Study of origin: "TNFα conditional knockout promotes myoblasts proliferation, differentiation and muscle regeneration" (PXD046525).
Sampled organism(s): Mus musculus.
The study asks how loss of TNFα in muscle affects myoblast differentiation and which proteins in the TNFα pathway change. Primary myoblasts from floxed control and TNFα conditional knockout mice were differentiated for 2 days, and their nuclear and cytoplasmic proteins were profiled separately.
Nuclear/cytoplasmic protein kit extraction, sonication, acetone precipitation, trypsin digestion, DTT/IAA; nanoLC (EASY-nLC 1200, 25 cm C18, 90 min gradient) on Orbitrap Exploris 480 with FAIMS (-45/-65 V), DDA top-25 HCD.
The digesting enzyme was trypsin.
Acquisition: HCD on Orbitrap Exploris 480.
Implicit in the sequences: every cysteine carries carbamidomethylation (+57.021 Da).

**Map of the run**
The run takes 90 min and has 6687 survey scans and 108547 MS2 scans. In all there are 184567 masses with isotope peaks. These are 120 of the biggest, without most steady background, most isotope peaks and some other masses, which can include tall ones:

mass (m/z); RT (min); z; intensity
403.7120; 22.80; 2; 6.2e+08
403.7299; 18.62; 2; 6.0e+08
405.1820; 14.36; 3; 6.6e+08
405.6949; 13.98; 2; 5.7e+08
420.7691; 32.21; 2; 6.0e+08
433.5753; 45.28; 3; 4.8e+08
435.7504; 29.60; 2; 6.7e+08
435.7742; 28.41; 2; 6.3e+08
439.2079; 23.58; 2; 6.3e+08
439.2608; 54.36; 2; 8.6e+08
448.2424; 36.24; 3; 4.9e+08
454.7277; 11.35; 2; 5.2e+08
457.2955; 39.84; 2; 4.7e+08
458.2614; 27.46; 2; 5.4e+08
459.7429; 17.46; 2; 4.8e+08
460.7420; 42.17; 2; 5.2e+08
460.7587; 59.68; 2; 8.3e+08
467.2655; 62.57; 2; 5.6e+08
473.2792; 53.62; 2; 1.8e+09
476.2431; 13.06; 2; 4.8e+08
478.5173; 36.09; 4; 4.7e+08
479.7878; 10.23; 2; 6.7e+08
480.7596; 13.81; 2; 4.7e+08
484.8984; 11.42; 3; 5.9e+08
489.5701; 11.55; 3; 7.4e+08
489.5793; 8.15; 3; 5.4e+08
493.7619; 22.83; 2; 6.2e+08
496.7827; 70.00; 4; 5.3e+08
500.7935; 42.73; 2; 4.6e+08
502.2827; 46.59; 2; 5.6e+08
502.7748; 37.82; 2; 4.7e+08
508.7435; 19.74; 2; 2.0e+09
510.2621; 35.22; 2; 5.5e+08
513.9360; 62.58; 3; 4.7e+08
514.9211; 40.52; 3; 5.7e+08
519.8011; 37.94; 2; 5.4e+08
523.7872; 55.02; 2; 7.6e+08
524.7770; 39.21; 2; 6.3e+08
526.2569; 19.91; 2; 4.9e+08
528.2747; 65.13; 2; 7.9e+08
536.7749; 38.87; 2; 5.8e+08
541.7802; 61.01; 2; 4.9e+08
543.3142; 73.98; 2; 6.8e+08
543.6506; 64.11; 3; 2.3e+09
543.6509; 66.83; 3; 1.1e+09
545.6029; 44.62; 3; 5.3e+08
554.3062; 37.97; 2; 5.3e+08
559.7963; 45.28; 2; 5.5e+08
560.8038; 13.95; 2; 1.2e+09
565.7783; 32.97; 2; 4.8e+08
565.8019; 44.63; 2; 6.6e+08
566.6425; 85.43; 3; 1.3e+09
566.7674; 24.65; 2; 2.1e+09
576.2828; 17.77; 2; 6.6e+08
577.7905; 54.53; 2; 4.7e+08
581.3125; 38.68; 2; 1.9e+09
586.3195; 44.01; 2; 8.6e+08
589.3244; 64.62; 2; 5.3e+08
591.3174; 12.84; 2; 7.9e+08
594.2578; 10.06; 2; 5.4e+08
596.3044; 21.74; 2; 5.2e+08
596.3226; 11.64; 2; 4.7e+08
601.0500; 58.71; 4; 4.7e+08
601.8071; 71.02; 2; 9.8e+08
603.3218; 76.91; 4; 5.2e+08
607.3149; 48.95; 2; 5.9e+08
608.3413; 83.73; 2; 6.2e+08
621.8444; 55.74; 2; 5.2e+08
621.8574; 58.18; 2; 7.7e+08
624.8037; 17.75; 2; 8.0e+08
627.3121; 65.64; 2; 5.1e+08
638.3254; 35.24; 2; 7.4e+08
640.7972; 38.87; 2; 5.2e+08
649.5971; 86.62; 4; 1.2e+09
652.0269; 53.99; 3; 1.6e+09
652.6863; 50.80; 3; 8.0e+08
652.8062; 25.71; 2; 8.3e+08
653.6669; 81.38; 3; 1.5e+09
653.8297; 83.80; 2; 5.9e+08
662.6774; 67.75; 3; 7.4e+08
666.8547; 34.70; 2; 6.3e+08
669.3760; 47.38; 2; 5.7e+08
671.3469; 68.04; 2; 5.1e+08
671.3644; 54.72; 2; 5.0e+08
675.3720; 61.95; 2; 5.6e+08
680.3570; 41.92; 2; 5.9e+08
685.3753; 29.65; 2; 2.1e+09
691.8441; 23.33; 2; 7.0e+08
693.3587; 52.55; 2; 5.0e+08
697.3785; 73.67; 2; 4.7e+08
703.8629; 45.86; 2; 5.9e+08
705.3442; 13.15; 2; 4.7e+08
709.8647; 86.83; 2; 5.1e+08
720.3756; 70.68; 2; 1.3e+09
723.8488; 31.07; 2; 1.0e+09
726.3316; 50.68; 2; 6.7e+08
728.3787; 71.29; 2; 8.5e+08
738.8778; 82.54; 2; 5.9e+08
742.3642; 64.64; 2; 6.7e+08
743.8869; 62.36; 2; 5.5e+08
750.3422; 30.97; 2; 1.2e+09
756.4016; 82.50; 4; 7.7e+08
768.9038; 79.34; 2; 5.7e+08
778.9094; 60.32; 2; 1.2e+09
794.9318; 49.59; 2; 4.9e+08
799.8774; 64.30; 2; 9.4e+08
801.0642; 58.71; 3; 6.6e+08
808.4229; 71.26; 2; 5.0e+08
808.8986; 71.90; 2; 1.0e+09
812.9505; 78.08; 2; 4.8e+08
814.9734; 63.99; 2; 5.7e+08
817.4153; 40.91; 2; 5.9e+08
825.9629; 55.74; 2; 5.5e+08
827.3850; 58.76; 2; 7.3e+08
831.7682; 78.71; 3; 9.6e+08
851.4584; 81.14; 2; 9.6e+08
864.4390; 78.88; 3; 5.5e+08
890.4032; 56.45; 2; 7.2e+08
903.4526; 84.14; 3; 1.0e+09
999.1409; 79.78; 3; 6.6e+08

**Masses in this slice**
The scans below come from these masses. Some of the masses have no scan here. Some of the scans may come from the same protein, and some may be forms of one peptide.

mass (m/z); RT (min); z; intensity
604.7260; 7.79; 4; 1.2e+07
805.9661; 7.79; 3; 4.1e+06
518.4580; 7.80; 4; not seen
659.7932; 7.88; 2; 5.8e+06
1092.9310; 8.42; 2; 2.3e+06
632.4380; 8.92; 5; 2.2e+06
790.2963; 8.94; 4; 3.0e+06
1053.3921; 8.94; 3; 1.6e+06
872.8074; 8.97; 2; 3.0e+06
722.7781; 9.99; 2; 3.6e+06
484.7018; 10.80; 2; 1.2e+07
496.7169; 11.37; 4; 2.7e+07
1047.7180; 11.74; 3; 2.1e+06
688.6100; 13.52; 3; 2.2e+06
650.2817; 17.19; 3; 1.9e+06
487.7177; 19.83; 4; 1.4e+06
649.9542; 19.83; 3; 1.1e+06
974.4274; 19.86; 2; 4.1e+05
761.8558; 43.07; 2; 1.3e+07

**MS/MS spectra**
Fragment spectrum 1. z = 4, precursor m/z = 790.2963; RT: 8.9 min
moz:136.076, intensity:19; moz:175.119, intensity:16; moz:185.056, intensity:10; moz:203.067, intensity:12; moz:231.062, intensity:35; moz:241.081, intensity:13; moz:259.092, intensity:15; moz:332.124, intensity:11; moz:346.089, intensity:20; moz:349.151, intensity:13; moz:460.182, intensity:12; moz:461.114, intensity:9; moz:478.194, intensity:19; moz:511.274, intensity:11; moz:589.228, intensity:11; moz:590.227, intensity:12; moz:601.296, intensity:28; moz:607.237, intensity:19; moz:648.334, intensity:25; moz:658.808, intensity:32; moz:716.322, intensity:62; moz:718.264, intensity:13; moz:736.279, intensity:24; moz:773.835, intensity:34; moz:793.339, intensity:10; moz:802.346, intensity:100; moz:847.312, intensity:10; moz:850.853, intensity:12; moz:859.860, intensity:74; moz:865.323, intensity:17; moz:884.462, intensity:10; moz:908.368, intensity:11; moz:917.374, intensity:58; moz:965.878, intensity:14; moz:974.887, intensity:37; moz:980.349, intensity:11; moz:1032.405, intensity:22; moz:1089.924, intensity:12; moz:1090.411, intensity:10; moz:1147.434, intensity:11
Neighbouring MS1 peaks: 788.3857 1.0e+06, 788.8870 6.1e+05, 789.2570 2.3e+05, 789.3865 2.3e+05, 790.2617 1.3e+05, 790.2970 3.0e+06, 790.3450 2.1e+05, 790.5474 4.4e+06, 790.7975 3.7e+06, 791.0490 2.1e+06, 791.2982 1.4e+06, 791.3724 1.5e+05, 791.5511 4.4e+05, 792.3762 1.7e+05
First choice: QGYEEEEDDDDDDGDDDSTEHVHQAHR (almost certain, 99%)
Marked peaks:
moz:136.076, intensity:19, ion:immonium Y; moz:175.119, intensity:16, ion:y1; moz:185.056, intensity:10, ion:DS-H2O internal; moz:203.067, intensity:12, ion:DS internal; moz:231.062, intensity:35, ion:DD internal; moz:241.081, intensity:13, ion:EE-H2O internal; moz:259.092, intensity:15, ion:EE internal; moz:332.124, intensity:11, ion:b3-NH3; moz:346.089, intensity:20, ion:DDD internal; moz:349.151, intensity:13, ion:b3; moz:460.182, intensity:12, ion:b4-H2O; moz:461.114, intensity:9, ion:DDDD internal; moz:478.194, intensity:19, ion:b4; moz:511.274, intensity:11, ion:y4; moz:589.228, intensity:11, ion:b5-H2O; moz:590.227, intensity:12, ion:unknown; moz:601.296, intensity:28, ion:y10++; moz:607.237, intensity:19, ion:b5; moz:648.334, intensity:25, ion:y5; moz:658.808, intensity:32, ion:y11++; moz:716.322, intensity:62, ion:y12++; moz:718.264, intensity:13, ion:b6-H2O; moz:736.279, intensity:24, ion:b6; moz:773.835, intensity:34, ion:y13++; moz:793.339, intensity:10, ion:y14-H2O++; moz:802.346, intensity:100, ion:y14++; moz:847.312, intensity:10, ion:b7-H2O; moz:850.853, intensity:12, ion:y15-H2O++; moz:859.860, intensity:74, ion:y15++; moz:865.323, intensity:17, ion:b7; moz:884.462, intensity:10, ion:y7; moz:908.368, intensity:11, ion:y16-H2O++; moz:917.374, intensity:58, ion:y16++; moz:965.878, intensity:14, ion:y17-H2O++; moz:974.887, intensity:37, ion:y17++; moz:980.349, intensity:11, ion:b8; moz:1032.405, intensity:22, ion:y18++; moz:1089.924, intensity:12, ion:y19++; moz:1090.411, intensity:10, ion:unknown; moz:1147.434, intensity:11, ion:y20++

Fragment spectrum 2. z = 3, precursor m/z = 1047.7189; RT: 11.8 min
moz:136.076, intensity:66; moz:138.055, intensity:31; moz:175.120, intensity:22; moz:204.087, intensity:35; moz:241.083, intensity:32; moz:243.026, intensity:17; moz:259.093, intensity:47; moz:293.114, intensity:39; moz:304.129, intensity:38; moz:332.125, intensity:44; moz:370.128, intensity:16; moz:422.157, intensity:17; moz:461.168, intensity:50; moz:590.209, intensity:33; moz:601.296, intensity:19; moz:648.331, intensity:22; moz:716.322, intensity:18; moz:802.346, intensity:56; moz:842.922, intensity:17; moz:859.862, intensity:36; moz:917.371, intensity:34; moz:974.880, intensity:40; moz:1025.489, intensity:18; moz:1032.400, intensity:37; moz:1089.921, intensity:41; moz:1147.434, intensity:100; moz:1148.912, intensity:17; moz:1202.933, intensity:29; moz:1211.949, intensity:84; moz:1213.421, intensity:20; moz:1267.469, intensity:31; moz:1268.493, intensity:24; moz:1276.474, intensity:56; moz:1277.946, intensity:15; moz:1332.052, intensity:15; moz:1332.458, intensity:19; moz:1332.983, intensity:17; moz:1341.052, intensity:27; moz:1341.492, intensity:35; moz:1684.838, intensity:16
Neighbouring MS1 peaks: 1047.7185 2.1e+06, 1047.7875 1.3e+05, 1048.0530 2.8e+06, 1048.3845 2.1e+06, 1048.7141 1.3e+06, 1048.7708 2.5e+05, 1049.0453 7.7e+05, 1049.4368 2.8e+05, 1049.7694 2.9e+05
Relative to scan 1, the neutral mass is about 17.02 Da lighter. Recurring here: that scan's y12++, y14++, y15++, y16++, y17++, y18++, y19++ and y20++. Shifted by that mass: that scan's b3 to 332.125, b4 to 461.168, b5 to 590.209.
First choice: [Gln->pyro-Glu]-QGYEEEEDDDDDDGDDDSTEHVHQAHR (almost certain, 99%)
Marked peaks:
moz:136.076, intensity:66, ion:immonium Y; moz:138.055, intensity:31, ion:unknown; moz:175.120, intensity:22, ion:y1; moz:204.087, intensity:35, ion:unknown; moz:241.083, intensity:32, ion:EE-H2O internal; moz:243.026, intensity:17, ion:unknown; moz:259.093, intensity:47, ion:EE internal; moz:293.114, intensity:39, ion:YE internal; moz:304.129, intensity:38, ion:a3; moz:332.125, intensity:44, ion:b3; moz:370.128, intensity:16, ion:unknown; moz:422.157, intensity:17, ion:YEE internal; moz:461.168, intensity:50, ion:b4; moz:590.209, intensity:33, ion:b5; moz:601.296, intensity:19, ion:y10++; moz:648.331, intensity:22, ion:y5; moz:716.322, intensity:18, ion:y12++; moz:802.346, intensity:56, ion:y14++; moz:842.922, intensity:17, ion:unknown; moz:859.862, intensity:36, ion:y15++; moz:917.371, intensity:34, ion:y16++; moz:974.880, intensity:40, ion:y17++; moz:1025.489, intensity:18, ion:unknown; moz:1032.400, intensity:37, ion:y18++; moz:1089.921, intensity:41, ion:y19++; moz:1147.434, intensity:100, ion:y20++; moz:1148.912, intensity:17, ion:unknown; moz:1202.933, intensity:29, ion:y21-H2O++; moz:1211.949, intensity:84, ion:y21++; moz:1213.421, intensity:20, ion:unknown; moz:1267.469, intensity:31, ion:y22-H2O++; moz:1268.493, intensity:24, ion:unknown; moz:1276.474, intensity:56, ion:y22++; moz:1277.946, intensity:15, ion:unknown; moz:1332.052, intensity:15, ion:unknown; moz:1332.458, intensity:19, ion:unknown; moz:1332.983, intensity:17, ion:unknown; moz:1341.052, intensity:27, ion:unknown; moz:1341.492, intensity:35, ion:unknown; moz:1684.838, intensity:16, ion:unknown

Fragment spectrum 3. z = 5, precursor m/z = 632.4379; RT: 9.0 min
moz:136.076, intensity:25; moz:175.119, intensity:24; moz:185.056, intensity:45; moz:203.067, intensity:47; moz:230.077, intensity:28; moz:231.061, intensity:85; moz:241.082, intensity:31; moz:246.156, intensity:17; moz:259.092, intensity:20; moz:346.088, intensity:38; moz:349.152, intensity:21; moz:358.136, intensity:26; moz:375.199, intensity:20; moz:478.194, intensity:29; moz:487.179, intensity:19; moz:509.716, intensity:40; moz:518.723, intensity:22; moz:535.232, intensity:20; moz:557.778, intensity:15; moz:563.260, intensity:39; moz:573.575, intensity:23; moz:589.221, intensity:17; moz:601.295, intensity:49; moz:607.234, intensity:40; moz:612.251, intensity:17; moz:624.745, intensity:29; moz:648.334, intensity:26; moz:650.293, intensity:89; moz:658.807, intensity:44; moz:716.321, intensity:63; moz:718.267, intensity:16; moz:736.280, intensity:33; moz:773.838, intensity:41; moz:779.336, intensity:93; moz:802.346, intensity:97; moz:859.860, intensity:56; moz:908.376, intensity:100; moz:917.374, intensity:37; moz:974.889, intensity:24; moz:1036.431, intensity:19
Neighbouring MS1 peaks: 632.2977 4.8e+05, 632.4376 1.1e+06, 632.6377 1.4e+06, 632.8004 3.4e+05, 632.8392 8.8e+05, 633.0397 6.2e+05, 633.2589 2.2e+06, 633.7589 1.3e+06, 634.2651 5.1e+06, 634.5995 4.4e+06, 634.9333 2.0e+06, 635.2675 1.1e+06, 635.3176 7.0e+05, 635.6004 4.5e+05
The same neutral mass as scan 1, at another charge and at about the same time. The peaks in common include that scan's y10++, y11++, y12++, y13++, y14++, y15++, y16++ and y17++.
First choice: QGYEEEEDDDDDDGDDDSTEHVHQAHR (almost certain, 99%)
Marked peaks:
moz:136.076, intensity:25, ion:immonium Y; moz:175.119, intensity:24, ion:y1; moz:185.056, intensity:45, ion:DS-H2O internal; moz:203.067, intensity:47, ion:DS internal; moz:230.077, intensity:28, ion:unknown; moz:231.061, intensity:85, ion:DD internal; moz:241.082, intensity:31, ion:EE-H2O internal; moz:246.156, intensity:17, ion:unknown; moz:259.092, intensity:20, ion:EE internal; moz:346.088, intensity:38, ion:DDD internal; moz:349.152, intensity:21, ion:b3; moz:358.136, intensity:26, ion:unknown; moz:375.199, intensity:20, ion:unknown; moz:478.194, intensity:29, ion:b4; moz:487.179, intensity:19, ion:unknown; moz:509.716, intensity:40, ion:unknown; moz:518.723, intensity:22, ion:unknown; moz:535.232, intensity:20, ion:y14+++; moz:557.778, intensity:15, ion:y9++; moz:563.260, intensity:39, ion:unknown; moz:573.575, intensity:23, ion:y15+++; moz:589.221, intensity:17, ion:b5-H2O; moz:601.295, intensity:49, ion:y10++; moz:607.234, intensity:40, ion:b5; moz:612.251, intensity:17, ion:unknown; moz:624.745, intensity:29, ion:unknown; moz:648.334, intensity:26, ion:y5; moz:650.293, intensity:89, ion:y11-NH3++; moz:658.807, intensity:44, ion:y11++; moz:716.321, intensity:63, ion:y12++; moz:718.267, intensity:16, ion:b6-H2O; moz:736.280, intensity:33, ion:b6; moz:773.838, intensity:41, ion:y13++; moz:779.336, intensity:93, ion:unknown; moz:802.346, intensity:97, ion:y14++; moz:859.860, intensity:56, ion:y15++; moz:908.376, intensity:100, ion:y16-H2O++; moz:917.374, intensity:37, ion:y16++; moz:974.889, intensity:24, ion:y17++; moz:1036.431, intensity:19, ion:unknown
Probably mixed in: DNQEESGMEAR, charge 2, m/z 633.26; its peaks: b2 (230.077), y2 (246.156), b3 (358.136), y3 (375.199), b4 (487.179), y5 (563.260), y7 (779.336), y9 (1036.431)

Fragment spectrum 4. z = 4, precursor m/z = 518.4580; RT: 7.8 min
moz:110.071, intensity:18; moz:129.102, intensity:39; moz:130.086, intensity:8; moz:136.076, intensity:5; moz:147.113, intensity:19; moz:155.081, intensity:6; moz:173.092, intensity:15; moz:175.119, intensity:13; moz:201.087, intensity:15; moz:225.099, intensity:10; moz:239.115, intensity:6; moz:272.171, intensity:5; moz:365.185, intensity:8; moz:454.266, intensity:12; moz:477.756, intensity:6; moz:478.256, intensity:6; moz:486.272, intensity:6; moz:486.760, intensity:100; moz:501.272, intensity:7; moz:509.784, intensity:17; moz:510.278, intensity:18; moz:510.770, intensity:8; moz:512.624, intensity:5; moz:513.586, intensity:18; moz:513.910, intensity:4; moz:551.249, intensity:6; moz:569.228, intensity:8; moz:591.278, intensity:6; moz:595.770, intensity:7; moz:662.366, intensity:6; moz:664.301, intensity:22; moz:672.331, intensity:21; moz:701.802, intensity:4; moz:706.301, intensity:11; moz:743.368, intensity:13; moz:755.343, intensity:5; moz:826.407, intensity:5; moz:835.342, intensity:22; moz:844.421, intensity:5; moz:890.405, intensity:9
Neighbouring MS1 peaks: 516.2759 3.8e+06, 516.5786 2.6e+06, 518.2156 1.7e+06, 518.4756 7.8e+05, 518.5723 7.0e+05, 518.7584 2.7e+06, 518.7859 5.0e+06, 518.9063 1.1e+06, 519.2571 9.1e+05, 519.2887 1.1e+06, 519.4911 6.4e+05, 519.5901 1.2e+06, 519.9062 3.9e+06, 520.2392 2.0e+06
First choice: no reliable match

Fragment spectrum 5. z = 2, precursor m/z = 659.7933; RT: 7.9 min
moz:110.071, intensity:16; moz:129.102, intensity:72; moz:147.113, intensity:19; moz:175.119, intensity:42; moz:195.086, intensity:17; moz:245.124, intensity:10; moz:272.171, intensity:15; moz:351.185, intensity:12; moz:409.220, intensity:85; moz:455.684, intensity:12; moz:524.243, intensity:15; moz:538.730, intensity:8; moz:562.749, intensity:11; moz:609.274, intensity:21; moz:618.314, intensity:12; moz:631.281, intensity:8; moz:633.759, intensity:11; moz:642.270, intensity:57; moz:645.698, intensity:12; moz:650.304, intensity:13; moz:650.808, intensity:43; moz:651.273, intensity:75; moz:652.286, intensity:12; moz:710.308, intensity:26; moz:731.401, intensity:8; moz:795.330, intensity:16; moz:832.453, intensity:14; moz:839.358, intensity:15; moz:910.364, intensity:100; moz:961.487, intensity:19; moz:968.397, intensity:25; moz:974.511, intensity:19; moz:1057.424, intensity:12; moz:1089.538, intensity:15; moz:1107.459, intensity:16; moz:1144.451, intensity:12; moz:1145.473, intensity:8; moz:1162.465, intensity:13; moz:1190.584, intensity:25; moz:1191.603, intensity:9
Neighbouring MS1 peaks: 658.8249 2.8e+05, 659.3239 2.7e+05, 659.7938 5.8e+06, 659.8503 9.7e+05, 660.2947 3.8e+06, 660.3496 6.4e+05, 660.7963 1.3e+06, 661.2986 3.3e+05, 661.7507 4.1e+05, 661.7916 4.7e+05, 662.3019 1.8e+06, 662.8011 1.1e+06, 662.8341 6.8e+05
First choice: GHREEGEDFSR (almost certain, 99%)
Marked peaks:
moz:110.071, intensity:16, ion:immonium H; moz:129.102, intensity:72, ion:unknown; moz:147.113, intensity:19, ion:unknown; moz:175.119, intensity:42, ion:y1; moz:195.086, intensity:17, ion:b2; moz:245.124, intensity:10, ion:y2-NH3; moz:272.171, intensity:15, ion:unknown; moz:351.185, intensity:12, ion:b3; moz:409.220, intensity:85, ion:y3; moz:455.684, intensity:12, ion:b8++; moz:524.243, intensity:15, ion:y4; moz:538.730, intensity:8, ion:unknown; moz:562.749, intensity:11, ion:y9++; moz:609.274, intensity:21, ion:b5; moz:618.314, intensity:12, ion:unknown; moz:631.281, intensity:8, ion:y10++; moz:633.759, intensity:11, ion:unknown; moz:642.270, intensity:57, ion:unknown; moz:645.698, intensity:12, ion:unknown; moz:650.304, intensity:13, ion:unknown; moz:650.808, intensity:43, ion:unknown; moz:651.273, intensity:75, ion:prec-NH3++; moz:652.286, intensity:12, ion:unknown; moz:710.308, intensity:26, ion:y6; moz:731.401, intensity:8, ion:unknown; moz:795.330, intensity:16, ion:b7; moz:832.453, intensity:14, ion:unknown; moz:839.358, intensity:15, ion:y7; moz:910.364, intensity:100, ion:b8; moz:961.487, intensity:19, ion:unknown; moz:968.397, intensity:25, ion:y8; moz:974.511, intensity:19, ion:unknown; moz:1057.424, intensity:12, ion:b9; moz:1089.538, intensity:15, ion:unknown; moz:1107.459, intensity:16, ion:y9-NH3; moz:1144.451, intensity:12, ion:b10; moz:1145.473, intensity:8, ion:unknown; moz:1162.465, intensity:13, ion:unknown; moz:1190.584, intensity:25, ion:unknown; moz:1191.603, intensity:9, ion:unknown

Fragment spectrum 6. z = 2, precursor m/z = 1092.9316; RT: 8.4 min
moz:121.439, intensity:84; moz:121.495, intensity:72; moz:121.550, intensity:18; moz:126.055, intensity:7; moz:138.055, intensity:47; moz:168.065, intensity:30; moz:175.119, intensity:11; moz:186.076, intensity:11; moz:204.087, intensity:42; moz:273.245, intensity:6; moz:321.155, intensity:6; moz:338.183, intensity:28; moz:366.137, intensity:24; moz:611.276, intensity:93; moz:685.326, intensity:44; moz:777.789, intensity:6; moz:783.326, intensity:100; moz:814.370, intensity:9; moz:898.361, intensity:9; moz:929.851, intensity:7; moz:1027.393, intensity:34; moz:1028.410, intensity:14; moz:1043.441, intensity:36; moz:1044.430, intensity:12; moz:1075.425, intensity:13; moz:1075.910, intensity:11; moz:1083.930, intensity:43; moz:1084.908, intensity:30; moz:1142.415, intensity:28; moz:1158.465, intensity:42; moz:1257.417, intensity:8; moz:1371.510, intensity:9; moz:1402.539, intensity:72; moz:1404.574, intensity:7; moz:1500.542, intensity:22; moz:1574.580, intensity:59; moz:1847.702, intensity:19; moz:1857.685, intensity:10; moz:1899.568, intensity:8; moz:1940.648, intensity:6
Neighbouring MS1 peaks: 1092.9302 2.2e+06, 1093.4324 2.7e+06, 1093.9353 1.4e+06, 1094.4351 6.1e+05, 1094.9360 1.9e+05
First choice: VQGREDENDDEDGDSGEYR (almost certain, 99%)
Marked peaks:
moz:121.439, intensity:84, ion:unknown; moz:121.495, intensity:72, ion:unknown; moz:121.550, intensity:18, ion:unknown; moz:126.055, intensity:7, ion:unknown; moz:138.055, intensity:47, ion:unknown; moz:168.065, intensity:30, ion:unknown; moz:175.119, intensity:11, ion:y1; moz:186.076, intensity:11, ion:unknown; moz:204.087, intensity:42, ion:unknown; moz:273.245, intensity:6, ion:unknown; moz:321.155, intensity:6, ion:y2-NH3; moz:338.183, intensity:28, ion:y2; moz:366.137, intensity:24, ion:unknown; moz:611.276, intensity:93, ion:y5; moz:685.326, intensity:44, ion:b6; moz:777.789, intensity:6, ion:unknown; moz:783.326, intensity:100, ion:y7; moz:814.370, intensity:9, ion:b7; moz:898.361, intensity:9, ion:y8; moz:929.851, intensity:7, ion:unknown; moz:1027.393, intensity:34, ion:y9; moz:1028.410, intensity:14, ion:unknown; moz:1043.441, intensity:36, ion:b9; moz:1044.430, intensity:12, ion:unknown; moz:1075.425, intensity:13, ion:unknown; moz:1075.910, intensity:11, ion:unknown; moz:1083.930, intensity:43, ion:prec-H2O++; moz:1084.908, intensity:30, ion:unknown; moz:1142.415, intensity:28, ion:y10; moz:1158.465, intensity:42, ion:b10; moz:1257.417, intensity:8, ion:unknown; moz:1371.510, intensity:9, ion:y12; moz:1402.539, intensity:72, ion:b12; moz:1404.574, intensity:7, ion:unknown; moz:1500.542, intensity:22, ion:y13; moz:1574.580, intensity:59, ion:b14; moz:1847.702, intensity:19, ion:b17; moz:1857.685, intensity:10, ion:unknown; moz:1899.568, intensity:8, ion:unknown; moz:1940.648, intensity:6, ion:unknown

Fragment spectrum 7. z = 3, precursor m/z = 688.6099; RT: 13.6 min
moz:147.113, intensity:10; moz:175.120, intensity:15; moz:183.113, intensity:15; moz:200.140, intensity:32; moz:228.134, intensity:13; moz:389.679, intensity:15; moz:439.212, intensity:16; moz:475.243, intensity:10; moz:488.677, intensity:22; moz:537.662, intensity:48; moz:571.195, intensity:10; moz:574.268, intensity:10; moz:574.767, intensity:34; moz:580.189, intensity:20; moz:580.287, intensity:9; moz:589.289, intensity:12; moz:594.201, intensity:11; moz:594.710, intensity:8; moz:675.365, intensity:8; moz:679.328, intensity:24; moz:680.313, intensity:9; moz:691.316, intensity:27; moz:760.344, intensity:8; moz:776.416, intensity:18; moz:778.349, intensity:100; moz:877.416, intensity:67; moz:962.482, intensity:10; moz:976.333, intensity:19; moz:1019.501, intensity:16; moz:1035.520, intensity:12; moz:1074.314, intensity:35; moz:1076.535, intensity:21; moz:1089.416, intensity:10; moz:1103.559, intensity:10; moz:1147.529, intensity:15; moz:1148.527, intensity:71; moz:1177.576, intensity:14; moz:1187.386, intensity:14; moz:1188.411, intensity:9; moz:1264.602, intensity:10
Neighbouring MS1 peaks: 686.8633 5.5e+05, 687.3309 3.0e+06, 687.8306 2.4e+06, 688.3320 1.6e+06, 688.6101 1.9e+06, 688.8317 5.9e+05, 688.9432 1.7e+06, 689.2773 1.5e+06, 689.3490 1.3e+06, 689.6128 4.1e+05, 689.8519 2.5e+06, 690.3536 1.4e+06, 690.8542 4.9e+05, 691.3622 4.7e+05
First choice: S[Phospho]HSHEDEDGIVSSEYHR (about even, 60%); else SHS[Phospho]HEDEDGIVSSEYHR (less likely, 25%)
Same sequence; the site is what is uncertain.
Marked peaks (best match):
moz:147.113, intensity:10, ion:unknown; moz:175.120, intensity:15, ion:y1; moz:183.113, intensity:15, ion:unknown; moz:200.140, intensity:32, ion:unknown; moz:228.134, intensity:13, ion:unknown; moz:389.679, intensity:15, ion:y6++; moz:439.212, intensity:16, ion:y7++; moz:475.243, intensity:10, ion:y3; moz:488.677, intensity:22, ion:b9-H3PO4++; moz:537.662, intensity:48, ion:b9++; moz:571.195, intensity:10, ion:unknown; moz:574.268, intensity:10, ion:unknown; moz:574.767, intensity:34, ion:unknown; moz:580.189, intensity:20, ion:unknown; moz:580.287, intensity:9, ion:unknown; moz:589.289, intensity:12, ion:unknown; moz:594.201, intensity:11, ion:b10++; moz:594.710, intensity:8, ion:unknown; moz:675.365, intensity:8, ion:unknown; moz:679.328, intensity:24, ion:unknown; moz:680.313, intensity:9, ion:unknown; moz:691.316, intensity:27, ion:y5; moz:760.344, intensity:8, ion:y6-H2O; moz:776.416, intensity:18, ion:unknown; moz:778.349, intensity:100, ion:y6; moz:877.416, intensity:67, ion:y7; moz:962.482, intensity:10, ion:unknown; moz:976.333, intensity:19, ion:b9-H3PO4; moz:1019.501, intensity:16, ion:unknown; moz:1035.520, intensity:12, ion:unknown; moz:1074.314, intensity:35, ion:b9; moz:1076.535, intensity:21, ion:unknown; moz:1089.416, intensity:10, ion:b10-H3PO4; moz:1103.559, intensity:10, ion:unknown; moz:1147.529, intensity:15, ion:unknown; moz:1148.527, intensity:71, ion:unknown; moz:1177.576, intensity:14, ion:unknown; moz:1187.386, intensity:14, ion:b10; moz:1188.411, intensity:9, ion:unknown; moz:1264.602, intensity:10, ion:unknown

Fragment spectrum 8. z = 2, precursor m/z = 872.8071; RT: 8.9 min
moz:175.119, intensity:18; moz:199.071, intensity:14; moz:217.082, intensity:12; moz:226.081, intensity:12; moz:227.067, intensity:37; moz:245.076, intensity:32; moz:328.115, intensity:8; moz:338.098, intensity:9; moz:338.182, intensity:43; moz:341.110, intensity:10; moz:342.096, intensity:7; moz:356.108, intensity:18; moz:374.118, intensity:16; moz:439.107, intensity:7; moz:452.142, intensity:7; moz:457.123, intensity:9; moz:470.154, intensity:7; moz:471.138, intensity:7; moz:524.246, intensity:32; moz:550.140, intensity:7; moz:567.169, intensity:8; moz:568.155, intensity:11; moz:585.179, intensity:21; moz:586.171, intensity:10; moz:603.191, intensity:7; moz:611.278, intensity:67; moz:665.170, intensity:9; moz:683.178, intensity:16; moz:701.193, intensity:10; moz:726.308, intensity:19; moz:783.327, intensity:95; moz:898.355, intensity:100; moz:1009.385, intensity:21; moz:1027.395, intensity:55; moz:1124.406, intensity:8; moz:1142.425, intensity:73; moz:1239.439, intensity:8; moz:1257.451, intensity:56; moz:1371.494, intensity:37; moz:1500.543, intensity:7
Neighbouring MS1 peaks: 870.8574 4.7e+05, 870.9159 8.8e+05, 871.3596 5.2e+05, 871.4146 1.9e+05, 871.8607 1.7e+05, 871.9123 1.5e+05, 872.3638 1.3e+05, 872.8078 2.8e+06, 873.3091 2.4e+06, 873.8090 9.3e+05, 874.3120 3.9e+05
Compared with scan 6, the neutral mass is about 440.25 Da lighter. Recurring here: that scan's y2, y5, y7, y8, y9, y10, y12 and y13. Shifted by that mass: scan 6's b6 to 245.076 (b2 here), b7 to 374.118 (b3 here), b9 to 603.191 (b5 here).
First choice: EDENDDEDGDSGEYR (almost certain, 99%)
Marked peaks:
moz:175.119, intensity:18, ion:y1; moz:199.071, intensity:14, ion:unknown; moz:217.082, intensity:12, ion:a2; moz:226.081, intensity:12, ion:unknown; moz:227.067, intensity:37, ion:b2-H2O; moz:245.076, intensity:32, ion:b2; moz:328.115, intensity:8, ion:unknown; moz:338.098, intensity:9, ion:unknown; moz:338.182, intensity:43, ion:y2; moz:341.110, intensity:10, ion:unknown; moz:342.096, intensity:7, ion:unknown; moz:356.108, intensity:18, ion:b3-H2O; moz:374.118, intensity:16, ion:b3; moz:439.107, intensity:7, ion:unknown; moz:452.142, intensity:7, ion:unknown; moz:457.123, intensity:9, ion:unknown; moz:470.154, intensity:7, ion:b4-H2O; moz:471.138, intensity:7, ion:b4-NH3; moz:524.246, intensity:32, ion:y4; moz:550.140, intensity:7, ion:unknown; moz:567.169, intensity:8, ion:unknown; moz:568.155, intensity:11, ion:unknown; moz:585.179, intensity:21, ion:b5-H2O; moz:586.171, intensity:10, ion:unknown; moz:603.191, intensity:7, ion:b5; moz:611.278, intensity:67, ion:y5; moz:665.170, intensity:9, ion:unknown; moz:683.178, intensity:16, ion:unknown; moz:701.193, intensity:10, ion:b6-NH3; moz:726.308, intensity:19, ion:y6; moz:783.327, intensity:95, ion:y7; moz:898.355, intensity:100, ion:y8; moz:1009.385, intensity:21, ion:y9-H2O; moz:1027.395, intensity:55, ion:y9; moz:1124.406, intensity:8, ion:y10-H2O; moz:1142.425, intensity:73, ion:y10; moz:1239.439, intensity:8, ion:y11-H2O; moz:1257.451, intensity:56, ion:y11; moz:1371.494, intensity:37, ion:y12; moz:1500.543, intensity:7, ion:y13

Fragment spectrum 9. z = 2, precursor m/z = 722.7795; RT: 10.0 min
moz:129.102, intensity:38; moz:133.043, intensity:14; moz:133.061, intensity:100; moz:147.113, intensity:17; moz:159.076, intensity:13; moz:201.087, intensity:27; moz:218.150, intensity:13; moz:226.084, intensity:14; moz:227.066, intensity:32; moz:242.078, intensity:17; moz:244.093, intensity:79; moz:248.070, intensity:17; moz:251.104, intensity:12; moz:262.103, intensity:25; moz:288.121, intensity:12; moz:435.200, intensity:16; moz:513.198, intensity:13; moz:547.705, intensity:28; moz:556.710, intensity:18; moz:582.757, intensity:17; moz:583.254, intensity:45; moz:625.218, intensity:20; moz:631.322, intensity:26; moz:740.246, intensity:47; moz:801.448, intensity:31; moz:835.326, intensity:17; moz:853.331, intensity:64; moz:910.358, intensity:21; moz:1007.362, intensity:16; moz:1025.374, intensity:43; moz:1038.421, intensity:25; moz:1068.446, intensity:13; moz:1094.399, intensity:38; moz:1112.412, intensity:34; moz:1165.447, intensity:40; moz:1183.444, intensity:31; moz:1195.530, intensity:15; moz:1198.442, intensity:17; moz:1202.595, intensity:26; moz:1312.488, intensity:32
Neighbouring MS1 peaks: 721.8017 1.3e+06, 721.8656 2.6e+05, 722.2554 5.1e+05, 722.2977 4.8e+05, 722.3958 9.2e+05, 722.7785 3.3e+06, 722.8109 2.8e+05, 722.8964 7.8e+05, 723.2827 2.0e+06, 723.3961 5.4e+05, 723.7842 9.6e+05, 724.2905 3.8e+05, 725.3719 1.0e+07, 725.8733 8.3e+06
First choice: EHDNEDLGDSAEN (almost certain, 99%)
Marked peaks:
moz:129.102, intensity:38, ion:unknown; moz:133.043, intensity:14, ion:unknown; moz:133.061, intensity:100, ion:y1; moz:147.113, intensity:17, ion:unknown; moz:159.076, intensity:13, ion:SA internal; moz:201.087, intensity:27, ion:AE internal; moz:218.150, intensity:13, ion:unknown; moz:226.084, intensity:14, ion:unknown; moz:227.066, intensity:32, ion:unknown; moz:242.078, intensity:17, ion:unknown; moz:244.093, intensity:79, ion:y2-H2O; moz:248.070, intensity:17, ion:unknown; moz:251.104, intensity:12, ion:unknown; moz:262.103, intensity:25, ion:y2; moz:288.121, intensity:12, ion:SAE internal; moz:435.200, intensity:16, ion:unknown; moz:513.198, intensity:13, ion:b9++; moz:547.705, intensity:28, ion:b10-H2O++; moz:556.710, intensity:18, ion:b10++; moz:582.757, intensity:17, ion:unknown; moz:583.254, intensity:45, ion:unknown; moz:625.218, intensity:20, ion:b5; moz:631.322, intensity:26, ion:unknown; moz:740.246, intensity:47, ion:b6; moz:801.448, intensity:31, ion:unknown; moz:835.326, intensity:17, ion:b7-H2O; moz:853.331, intensity:64, ion:b7; moz:910.358, intensity:21, ion:b8; moz:1007.362, intensity:16, ion:b9-H2O; moz:1025.374, intensity:43, ion:b9; moz:1038.421, intensity:25, ion:unknown; moz:1068.446, intensity:13, ion:unknown; moz:1094.399, intensity:38, ion:b10-H2O; moz:1112.412, intensity:34, ion:b10; moz:1165.447, intensity:40, ion:b11-H2O; moz:1183.444, intensity:31, ion:b11; moz:1195.530, intensity:15, ion:unknown; moz:1198.442, intensity:17, ion:unknown; moz:1202.595, intensity:26, ion:unknown; moz:1312.488, intensity:32, ion:b12

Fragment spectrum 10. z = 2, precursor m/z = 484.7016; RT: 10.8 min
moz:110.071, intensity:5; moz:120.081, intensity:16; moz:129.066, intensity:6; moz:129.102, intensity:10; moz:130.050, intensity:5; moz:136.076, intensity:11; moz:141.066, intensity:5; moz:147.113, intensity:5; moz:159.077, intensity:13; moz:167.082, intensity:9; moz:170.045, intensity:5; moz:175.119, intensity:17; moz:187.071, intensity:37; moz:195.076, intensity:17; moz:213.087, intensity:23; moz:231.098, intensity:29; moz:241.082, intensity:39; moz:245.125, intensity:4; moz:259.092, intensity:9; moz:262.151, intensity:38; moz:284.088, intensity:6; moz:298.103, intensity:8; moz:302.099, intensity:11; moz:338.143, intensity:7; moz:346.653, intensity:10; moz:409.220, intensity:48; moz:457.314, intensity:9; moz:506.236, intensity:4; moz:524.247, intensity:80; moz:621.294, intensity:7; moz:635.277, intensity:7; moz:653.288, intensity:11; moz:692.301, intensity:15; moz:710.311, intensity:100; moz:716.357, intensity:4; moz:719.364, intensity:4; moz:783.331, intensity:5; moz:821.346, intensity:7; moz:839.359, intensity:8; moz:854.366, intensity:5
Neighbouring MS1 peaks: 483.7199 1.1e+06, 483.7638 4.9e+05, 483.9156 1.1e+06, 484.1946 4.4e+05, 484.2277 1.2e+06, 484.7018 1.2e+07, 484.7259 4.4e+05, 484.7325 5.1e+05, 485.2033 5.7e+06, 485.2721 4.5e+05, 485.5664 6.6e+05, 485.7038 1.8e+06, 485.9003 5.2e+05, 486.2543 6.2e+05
Compared with scan 5, the neutral mass is about 350.18 Da lighter. Shared peaks include that scan's y1, y3, y4, y6 and y7. Shifted by that mass: scan 5's b5 to 259.092 (b2 here).
First choice: EEGEDFSR (almost certain, 99%)
Marked peaks:
moz:110.071, intensity:5, ion:unknown; moz:120.081, intensity:16, ion:immonium F; moz:129.066, intensity:6, ion:unknown; moz:129.102, intensity:10, ion:unknown; moz:130.050, intensity:5, ion:unknown; moz:136.076, intensity:11, ion:unknown; moz:141.066, intensity:5, ion:unknown; moz:147.113, intensity:5, ion:unknown; moz:159.077, intensity:13, ion:EG-CO internal; moz:167.082, intensity:9, ion:unknown; moz:170.045, intensity:5, ion:unknown; moz:175.119, intensity:17, ion:y1; moz:187.071, intensity:37, ion:EG internal; moz:195.076, intensity:17, ion:unknown; moz:213.087, intensity:23, ion:unknown; moz:231.098, intensity:29, ion:a2; moz:241.082, intensity:39, ion:b2-H2O; moz:245.125, intensity:4, ion:y2-NH3; moz:259.092, intensity:9, ion:b2; moz:262.151, intensity:38, ion:y2; moz:284.088, intensity:6, ion:GED-H2O internal; moz:298.103, intensity:8, ion:b3-H2O; moz:302.099, intensity:11, ion:GED internal; moz:338.143, intensity:7, ion:unknown; moz:346.653, intensity:10, ion:y6-H2O++; moz:409.220, intensity:48, ion:y3; moz:457.314, intensity:9, ion:unknown; moz:506.236, intensity:4, ion:y4-H2O; moz:524.247, intensity:80, ion:y4; moz:621.294, intensity:7, ion:unknown; moz:635.277, intensity:7, ion:y5-H2O; moz:653.288, intensity:11, ion:y5; moz:692.301, intensity:15, ion:y6-H2O; moz:710.311, intensity:100, ion:y6; moz:716.357, intensity:4, ion:unknown; moz:719.364, intensity:4, ion:unknown; moz:783.331, intensity:5, ion:unknown; moz:821.346, intensity:7, ion:y7-H2O; moz:839.359, intensity:8, ion:y7; moz:854.366, intensity:5, ion:unknown

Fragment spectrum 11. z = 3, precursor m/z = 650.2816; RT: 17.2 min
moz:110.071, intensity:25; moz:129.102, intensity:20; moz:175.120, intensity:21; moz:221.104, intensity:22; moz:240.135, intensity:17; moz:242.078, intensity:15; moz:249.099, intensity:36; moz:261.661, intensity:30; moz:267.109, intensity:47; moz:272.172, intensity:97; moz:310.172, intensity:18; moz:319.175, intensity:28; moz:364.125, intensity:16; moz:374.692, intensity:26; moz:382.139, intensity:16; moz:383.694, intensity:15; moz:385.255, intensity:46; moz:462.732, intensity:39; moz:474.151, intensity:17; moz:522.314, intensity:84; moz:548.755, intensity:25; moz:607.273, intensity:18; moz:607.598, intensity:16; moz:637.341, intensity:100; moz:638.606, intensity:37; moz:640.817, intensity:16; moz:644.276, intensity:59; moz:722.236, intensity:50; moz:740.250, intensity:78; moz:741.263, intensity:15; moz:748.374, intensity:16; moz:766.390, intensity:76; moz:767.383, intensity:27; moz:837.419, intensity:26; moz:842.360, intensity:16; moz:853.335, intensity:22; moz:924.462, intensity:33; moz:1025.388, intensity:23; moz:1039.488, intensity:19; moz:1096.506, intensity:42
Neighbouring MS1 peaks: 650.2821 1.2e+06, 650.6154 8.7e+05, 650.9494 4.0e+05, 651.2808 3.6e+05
Relative to scan 9, the neutral mass is about 504.28 Da heavier. Shared peaks include that scan's b6, b7 and b9. Shifted by that mass: that scan's y1 to 637.341 (y5 here), y2 to 766.390 (y6 here).
First choice: EHDNEDLGDSAEN[Deamidated]HLPR (almost certain, 99%)
Marked peaks:
moz:110.071, intensity:25, ion:immonium H; moz:129.102, intensity:20, ion:unknown; moz:175.120, intensity:21, ion:y1; moz:221.104, intensity:22, ion:unknown; moz:240.135, intensity:17, ion:unknown; moz:242.078, intensity:15, ion:unknown; moz:249.099, intensity:36, ion:b2-H2O; moz:261.661, intensity:30, ion:y4++; moz:267.109, intensity:47, ion:b2; moz:272.172, intensity:97, ion:y2; moz:310.172, intensity:18, ion:unknown; moz:319.175, intensity:28, ion:y5++; moz:364.125, intensity:16, ion:b3-H2O; moz:374.692, intensity:26, ion:y6-H2O++; moz:382.139, intensity:16, ion:b3; moz:383.694, intensity:15, ion:y6++; moz:385.255, intensity:46, ion:y3; moz:462.732, intensity:39, ion:y8++; moz:474.151, intensity:17, ion:DNED internal; moz:522.314, intensity:84, ion:y4; moz:548.755, intensity:25, ion:y10++; moz:607.273, intensity:18, ion:unknown; moz:607.598, intensity:16, ion:unknown; moz:637.341, intensity:100, ion:y5; moz:638.606, intensity:37, ion:unknown; moz:640.817, intensity:16, ion:unknown; moz:644.276, intensity:59, ion:prec-H2O+++; moz:722.236, intensity:50, ion:b6-H2O; moz:740.250, intensity:78, ion:b6; moz:741.263, intensity:15, ion:unknown; moz:748.374, intensity:16, ion:y6-H2O; moz:766.390, intensity:76, ion:y6; moz:767.383, intensity:27, ion:unknown; moz:837.419, intensity:26, ion:y7; moz:842.360, intensity:16, ion:unknown; moz:853.335, intensity:22, ion:b7; moz:924.462, intensity:33, ion:y8; moz:1025.388, intensity:23, ion:b9; moz:1039.488, intensity:19, ion:y9; moz:1096.506, intensity:42, ion:y10

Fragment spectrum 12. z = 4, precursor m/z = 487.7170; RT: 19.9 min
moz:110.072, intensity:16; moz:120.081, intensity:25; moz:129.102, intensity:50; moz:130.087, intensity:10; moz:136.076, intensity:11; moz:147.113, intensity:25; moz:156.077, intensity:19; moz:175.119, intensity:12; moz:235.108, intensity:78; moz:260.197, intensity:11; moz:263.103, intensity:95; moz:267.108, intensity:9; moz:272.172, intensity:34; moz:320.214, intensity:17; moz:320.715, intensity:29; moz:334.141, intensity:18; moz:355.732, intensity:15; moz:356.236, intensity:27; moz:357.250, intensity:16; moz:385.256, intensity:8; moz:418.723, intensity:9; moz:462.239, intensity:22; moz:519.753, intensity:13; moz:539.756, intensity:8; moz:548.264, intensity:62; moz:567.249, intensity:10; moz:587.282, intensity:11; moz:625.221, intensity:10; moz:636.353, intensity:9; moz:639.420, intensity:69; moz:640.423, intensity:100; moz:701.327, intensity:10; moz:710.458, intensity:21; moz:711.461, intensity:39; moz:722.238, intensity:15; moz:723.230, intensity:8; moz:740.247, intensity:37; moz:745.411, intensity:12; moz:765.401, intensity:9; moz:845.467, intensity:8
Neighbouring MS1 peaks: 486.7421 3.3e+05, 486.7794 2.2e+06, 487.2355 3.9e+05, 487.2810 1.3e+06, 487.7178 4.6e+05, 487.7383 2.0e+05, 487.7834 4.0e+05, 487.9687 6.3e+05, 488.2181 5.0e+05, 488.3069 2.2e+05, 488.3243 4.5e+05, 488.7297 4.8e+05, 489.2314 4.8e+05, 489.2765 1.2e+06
Compared with scan 11, this peptide measures about 0.98 Da lighter. Recurring here: scan 11's b2, b6, y1, y2 and y3. Moved by the same mass, divided by the ion's charge: scan 11's y5 to 636.353, y6 to 765.401, y8++ to 462.239, y10++ to 548.264.
First choice: EHDNEDLGDSAENHLPR (almost certain, 99%)
Marked peaks:
moz:110.072, intensity:16, ion:immonium H; moz:120.081, intensity:25, ion:unknown; moz:129.102, intensity:50, ion:unknown; moz:130.087, intensity:10, ion:unknown; moz:136.076, intensity:11, ion:unknown; moz:147.113, intensity:25, ion:unknown; moz:156.077, intensity:19, ion:unknown; moz:175.119, intensity:12, ion:y1; moz:235.108, intensity:78, ion:unknown; moz:260.197, intensity:11, ion:unknown; moz:263.103, intensity:95, ion:unknown; moz:267.108, intensity:9, ion:b2; moz:272.172, intensity:34, ion:y2; moz:320.214, intensity:17, ion:unknown; moz:320.715, intensity:29, ion:unknown; moz:334.141, intensity:18, ion:unknown; moz:355.732, intensity:15, ion:unknown; moz:356.236, intensity:27, ion:unknown; moz:357.250, intensity:16, ion:unknown; moz:385.256, intensity:8, ion:y3; moz:418.723, intensity:9, ion:y7++; moz:462.239, intensity:22, ion:y8++; moz:519.753, intensity:13, ion:y9++; moz:539.756, intensity:8, ion:y10-NH3++; moz:548.264, intensity:62, ion:y10++; moz:567.249, intensity:10, ion:unknown; moz:587.282, intensity:11, ion:unknown; moz:625.221, intensity:10, ion:b5; moz:636.353, intensity:9, ion:y5; moz:639.420, intensity:69, ion:unknown; moz:640.423, intensity:100, ion:unknown; moz:701.327, intensity:10, ion:unknown; moz:710.458, intensity:21, ion:unknown; moz:711.461, intensity:39, ion:unknown; moz:722.238, intensity:15, ion:b6-H2O; moz:723.230, intensity:8, ion:b6-NH3; moz:740.247, intensity:37, ion:b6; moz:745.411, intensity:12, ion:unknown; moz:765.401, intensity:9, ion:y6; moz:845.467, intensity:8, ion:unknown

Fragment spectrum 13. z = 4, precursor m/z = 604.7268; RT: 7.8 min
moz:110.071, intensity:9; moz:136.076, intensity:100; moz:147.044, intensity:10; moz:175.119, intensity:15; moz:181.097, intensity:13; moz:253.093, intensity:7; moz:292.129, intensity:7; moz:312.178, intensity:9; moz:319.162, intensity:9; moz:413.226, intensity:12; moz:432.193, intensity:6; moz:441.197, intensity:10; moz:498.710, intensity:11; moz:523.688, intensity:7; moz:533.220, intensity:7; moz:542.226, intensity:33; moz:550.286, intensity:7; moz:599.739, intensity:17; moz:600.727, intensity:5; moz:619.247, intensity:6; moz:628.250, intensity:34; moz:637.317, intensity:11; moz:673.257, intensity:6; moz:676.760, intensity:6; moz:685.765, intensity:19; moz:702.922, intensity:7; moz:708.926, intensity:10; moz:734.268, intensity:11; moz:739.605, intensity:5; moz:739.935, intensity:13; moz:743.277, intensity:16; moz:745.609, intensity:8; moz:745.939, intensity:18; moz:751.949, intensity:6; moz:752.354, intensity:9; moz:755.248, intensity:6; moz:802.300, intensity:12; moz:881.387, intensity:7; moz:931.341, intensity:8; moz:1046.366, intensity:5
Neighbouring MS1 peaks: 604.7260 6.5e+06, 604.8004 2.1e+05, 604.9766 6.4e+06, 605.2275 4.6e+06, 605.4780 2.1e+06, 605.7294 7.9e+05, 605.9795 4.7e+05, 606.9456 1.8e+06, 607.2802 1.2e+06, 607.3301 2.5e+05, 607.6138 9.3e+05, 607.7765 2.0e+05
First choice: YQDHEEEDDGDSDEDSHTHR (almost certain, 99%)
Marked peaks:
moz:110.071, intensity:9, ion:immonium H; moz:136.076, intensity:100, ion:immonium Y; moz:147.044, intensity:10, ion:unknown; moz:175.119, intensity:15, ion:y1; moz:181.097, intensity:13, ion:unknown; moz:253.093, intensity:7, ion:DH internal; moz:292.129, intensity:7, ion:b2; moz:312.178, intensity:9, ion:y2; moz:319.162, intensity:9, ion:y5++; moz:413.226, intensity:12, ion:y3; moz:432.193, intensity:6, ion:y7-H2O++; moz:441.197, intensity:10, ion:y7++; moz:498.710, intensity:11, ion:y8++; moz:523.688, intensity:7, ion:b8++; moz:533.220, intensity:7, ion:y9-H2O++; moz:542.226, intensity:33, ion:y9++; moz:550.286, intensity:7, ion:y4; moz:599.739, intensity:17, ion:y10++; moz:600.727, intensity:5, ion:unknown; moz:619.247, intensity:6, ion:y11-H2O++; moz:628.250, intensity:34, ion:y11++; moz:637.317, intensity:11, ion:y5; moz:673.257, intensity:6, ion:b5; moz:676.760, intensity:6, ion:y12-H2O++; moz:685.765, intensity:19, ion:y12++; moz:702.922, intensity:7, ion:unknown; moz:708.926, intensity:10, ion:y18+++; moz:734.268, intensity:11, ion:y13-H2O++; moz:739.605, intensity:5, ion:unknown; moz:739.935, intensity:13, ion:unknown; moz:743.277, intensity:16, ion:y13++; moz:745.609, intensity:8, ion:unknown; moz:745.939, intensity:18, ion:unknown; moz:751.949, intensity:6, ion:unknown; moz:752.354, intensity:9, ion:unknown; moz:755.248, intensity:6, ion:unknown; moz:802.300, intensity:12, ion:b6; moz:881.387, intensity:7, ion:y7; moz:931.341, intensity:8, ion:b7; moz:1046.366, intensity:5, ion:b8

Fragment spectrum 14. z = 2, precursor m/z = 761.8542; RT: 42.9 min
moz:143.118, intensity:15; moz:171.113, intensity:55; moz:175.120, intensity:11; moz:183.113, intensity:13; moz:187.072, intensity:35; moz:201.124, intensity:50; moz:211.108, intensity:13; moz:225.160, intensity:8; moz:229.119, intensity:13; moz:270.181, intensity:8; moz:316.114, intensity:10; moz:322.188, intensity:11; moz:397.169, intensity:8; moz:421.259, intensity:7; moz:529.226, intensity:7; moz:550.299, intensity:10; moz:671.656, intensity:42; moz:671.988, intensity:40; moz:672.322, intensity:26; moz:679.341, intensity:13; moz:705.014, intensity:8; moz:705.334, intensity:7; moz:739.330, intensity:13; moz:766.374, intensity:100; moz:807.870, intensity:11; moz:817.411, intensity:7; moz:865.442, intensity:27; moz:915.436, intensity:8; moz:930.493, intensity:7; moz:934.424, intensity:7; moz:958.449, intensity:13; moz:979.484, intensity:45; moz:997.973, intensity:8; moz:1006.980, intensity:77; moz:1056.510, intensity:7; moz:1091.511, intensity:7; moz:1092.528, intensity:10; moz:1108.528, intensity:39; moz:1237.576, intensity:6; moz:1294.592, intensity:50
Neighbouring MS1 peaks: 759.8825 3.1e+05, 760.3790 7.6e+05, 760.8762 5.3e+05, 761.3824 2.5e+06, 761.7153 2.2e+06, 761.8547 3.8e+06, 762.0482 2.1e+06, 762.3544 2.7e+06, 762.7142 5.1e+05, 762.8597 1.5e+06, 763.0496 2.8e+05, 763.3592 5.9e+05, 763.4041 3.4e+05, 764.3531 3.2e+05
First choice: EVGEENVSEEVFR (almost certain, 99%)
Marked peaks:
moz:143.118, intensity:15, ion:unknown; moz:171.113, intensity:55, ion:unknown; moz:175.120, intensity:11, ion:y1; moz:183.113, intensity:13, ion:unknown; moz:187.072, intensity:35, ion:GE internal; moz:201.124, intensity:50, ion:a2; moz:211.108, intensity:13, ion:b2-H2O; moz:225.160, intensity:8, ion:unknown; moz:229.119, intensity:13, ion:b2; moz:270.181, intensity:8, ion:unknown; moz:316.114, intensity:10, ion:GEE internal; moz:322.188, intensity:11, ion:y2; moz:397.169, intensity:8, ion:b4-H2O; moz:421.259, intensity:7, ion:y3; moz:529.226, intensity:7, ion:unknown; moz:550.299, intensity:10, ion:y4; moz:671.656, intensity:42, ion:unknown; moz:671.988, intensity:40, ion:unknown; moz:672.322, intensity:26, ion:unknown; moz:679.341, intensity:13, ion:y5; moz:705.014, intensity:8, ion:unknown; moz:705.334, intensity:7, ion:unknown; moz:739.330, intensity:13, ion:b7-H2O; moz:766.374, intensity:100, ion:y6; moz:807.870, intensity:11, ion:unknown; moz:817.411, intensity:7, ion:unknown; moz:865.442, intensity:27, ion:y7; moz:915.436, intensity:8, ion:unknown; moz:930.493, intensity:7, ion:unknown; moz:934.424, intensity:7, ion:unknown; moz:958.449, intensity:13, ion:unknown; moz:979.484, intensity:45, ion:y8; moz:997.973, intensity:8, ion:unknown; moz:1006.980, intensity:77, ion:unknown; moz:1056.510, intensity:7, ion:unknown; moz:1091.511, intensity:7, ion:y9-NH3; moz:1092.528, intensity:10, ion:unknown; moz:1108.528, intensity:39, ion:y9; moz:1237.576, intensity:6, ion:y10; moz:1294.592, intensity:50, ion:y11

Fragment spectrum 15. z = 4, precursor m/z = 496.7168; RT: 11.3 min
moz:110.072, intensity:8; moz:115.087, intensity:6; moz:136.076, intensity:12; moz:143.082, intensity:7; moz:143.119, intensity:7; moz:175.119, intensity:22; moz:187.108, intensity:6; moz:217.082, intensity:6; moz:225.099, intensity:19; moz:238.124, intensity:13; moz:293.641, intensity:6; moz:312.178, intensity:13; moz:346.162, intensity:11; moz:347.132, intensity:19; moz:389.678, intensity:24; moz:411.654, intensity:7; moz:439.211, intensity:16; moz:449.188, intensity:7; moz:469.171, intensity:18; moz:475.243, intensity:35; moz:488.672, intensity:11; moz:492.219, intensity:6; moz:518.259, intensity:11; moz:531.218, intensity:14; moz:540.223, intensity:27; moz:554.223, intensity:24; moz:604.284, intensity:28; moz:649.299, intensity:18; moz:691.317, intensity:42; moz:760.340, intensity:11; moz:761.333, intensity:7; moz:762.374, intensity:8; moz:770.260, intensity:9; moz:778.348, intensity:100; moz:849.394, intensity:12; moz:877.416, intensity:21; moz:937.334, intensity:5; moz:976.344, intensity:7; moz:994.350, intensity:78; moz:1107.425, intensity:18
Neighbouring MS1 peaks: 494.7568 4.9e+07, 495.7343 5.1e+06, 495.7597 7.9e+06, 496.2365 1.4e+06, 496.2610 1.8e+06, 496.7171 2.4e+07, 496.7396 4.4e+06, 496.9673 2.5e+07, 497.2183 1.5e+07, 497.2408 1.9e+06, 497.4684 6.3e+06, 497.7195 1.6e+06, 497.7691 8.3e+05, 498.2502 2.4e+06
First choice: SHSHEDEDGIVSSEYHR (almost certain, 99%)
Marked peaks:
moz:110.072, intensity:8, ion:immonium H; moz:115.087, intensity:6, ion:unknown; moz:136.076, intensity:12, ion:immonium Y; moz:143.082, intensity:7, ion:unknown; moz:143.119, intensity:7, ion:unknown; moz:175.119, intensity:22, ion:y1; moz:187.108, intensity:6, ion:VS internal; moz:217.082, intensity:6, ion:SE internal; moz:225.099, intensity:19, ion:b2; moz:238.124, intensity:13, ion:y3++; moz:293.641, intensity:6, ion:y4-H2O++; moz:312.178, intensity:13, ion:y2; moz:346.162, intensity:11, ion:y5++; moz:347.132, intensity:19, ion:b6++; moz:389.678, intensity:24, ion:y6++; moz:411.654, intensity:7, ion:b7++; moz:439.211, intensity:16, ion:y7++; moz:449.188, intensity:7, ion:b4; moz:469.171, intensity:18, ion:b8++; moz:475.243, intensity:35, ion:y3; moz:488.672, intensity:11, ion:b9-H2O++; moz:492.219, intensity:6, ion:prec-H2O++++; moz:518.259, intensity:11, ion:unknown; moz:531.218, intensity:14, ion:unknown; moz:540.223, intensity:27, ion:unknown; moz:554.223, intensity:24, ion:b10++; moz:604.284, intensity:28, ion:y4; moz:649.299, intensity:18, ion:unknown; moz:691.317, intensity:42, ion:y5; moz:760.340, intensity:11, ion:y6-H2O; moz:761.333, intensity:7, ion:y6-NH3; moz:762.374, intensity:8, ion:unknown; moz:770.260, intensity:9, ion:unknown; moz:778.348, intensity:100, ion:y6; moz:849.394, intensity:12, ion:unknown; moz:877.416, intensity:21, ion:y7; moz:937.334, intensity:5, ion:b8; moz:976.344, intensity:7, ion:b9-H2O; moz:994.350, intensity:78, ion:b9; moz:1107.425, intensity:18, ion:b10

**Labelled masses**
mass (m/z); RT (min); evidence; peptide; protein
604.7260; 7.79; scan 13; YQDHEEEDDGDSDEDSHTHR; Hrc
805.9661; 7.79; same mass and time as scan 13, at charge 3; YQDHEEEDDGDSDEDSHTHR; Hrc
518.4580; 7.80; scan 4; not assigned; -
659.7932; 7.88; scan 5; GHREEGEDFSR; Hrc
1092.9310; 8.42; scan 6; VQGREDENDDEDGDSGEYR; Hrc
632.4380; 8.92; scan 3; QGYEEEEDDDDDDGDDDSTEHVHQAHR; Hrc
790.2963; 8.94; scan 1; QGYEEEEDDDDDDGDDDSTEHVHQAHR; Hrc
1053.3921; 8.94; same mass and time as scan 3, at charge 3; QGYEEEEDDDDDDGDDDSTEHVHQAHR; Hrc
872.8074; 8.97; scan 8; EDENDDEDGDSGEYR; Hrc
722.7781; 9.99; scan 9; EHDNEDLGDSAEN; Hrc
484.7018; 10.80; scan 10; EEGEDFSR; Hrc
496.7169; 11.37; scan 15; SHSHEDEDGIVSSEYHR; Hrc
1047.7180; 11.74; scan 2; [Gln->pyro-Glu]-QGYEEEEDDDDDDGDDDSTEHVHQAHR; Hrc
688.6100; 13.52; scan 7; S[Phospho]HSHEDEDGIVSSEYHR (site uncertain); Hrc
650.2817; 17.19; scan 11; EHDNEDLGDSAEN[Deamidated]HLPR; Hrc
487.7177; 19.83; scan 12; EHDNEDLGDSAENHLPR; Hrc
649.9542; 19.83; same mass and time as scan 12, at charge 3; EHDNEDLGDSAENHLPR; Hrc
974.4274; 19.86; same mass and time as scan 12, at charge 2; EHDNEDLGDSAENHLPR; Hrc
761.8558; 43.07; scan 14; EVGEENVSEEVFR; Hrc

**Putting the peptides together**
- Scans 1, 2, 3, 5, 6, 7, 8, 9, 10, 11, 12, 13, 14 and 15: 10 peptides of Histidine rich calcium binding protein (Hrc, G5E8J6). These scans cover residues 72-82, 97-109, 120-136, 139-155, 238-276 and 337-363 of its 738 residues.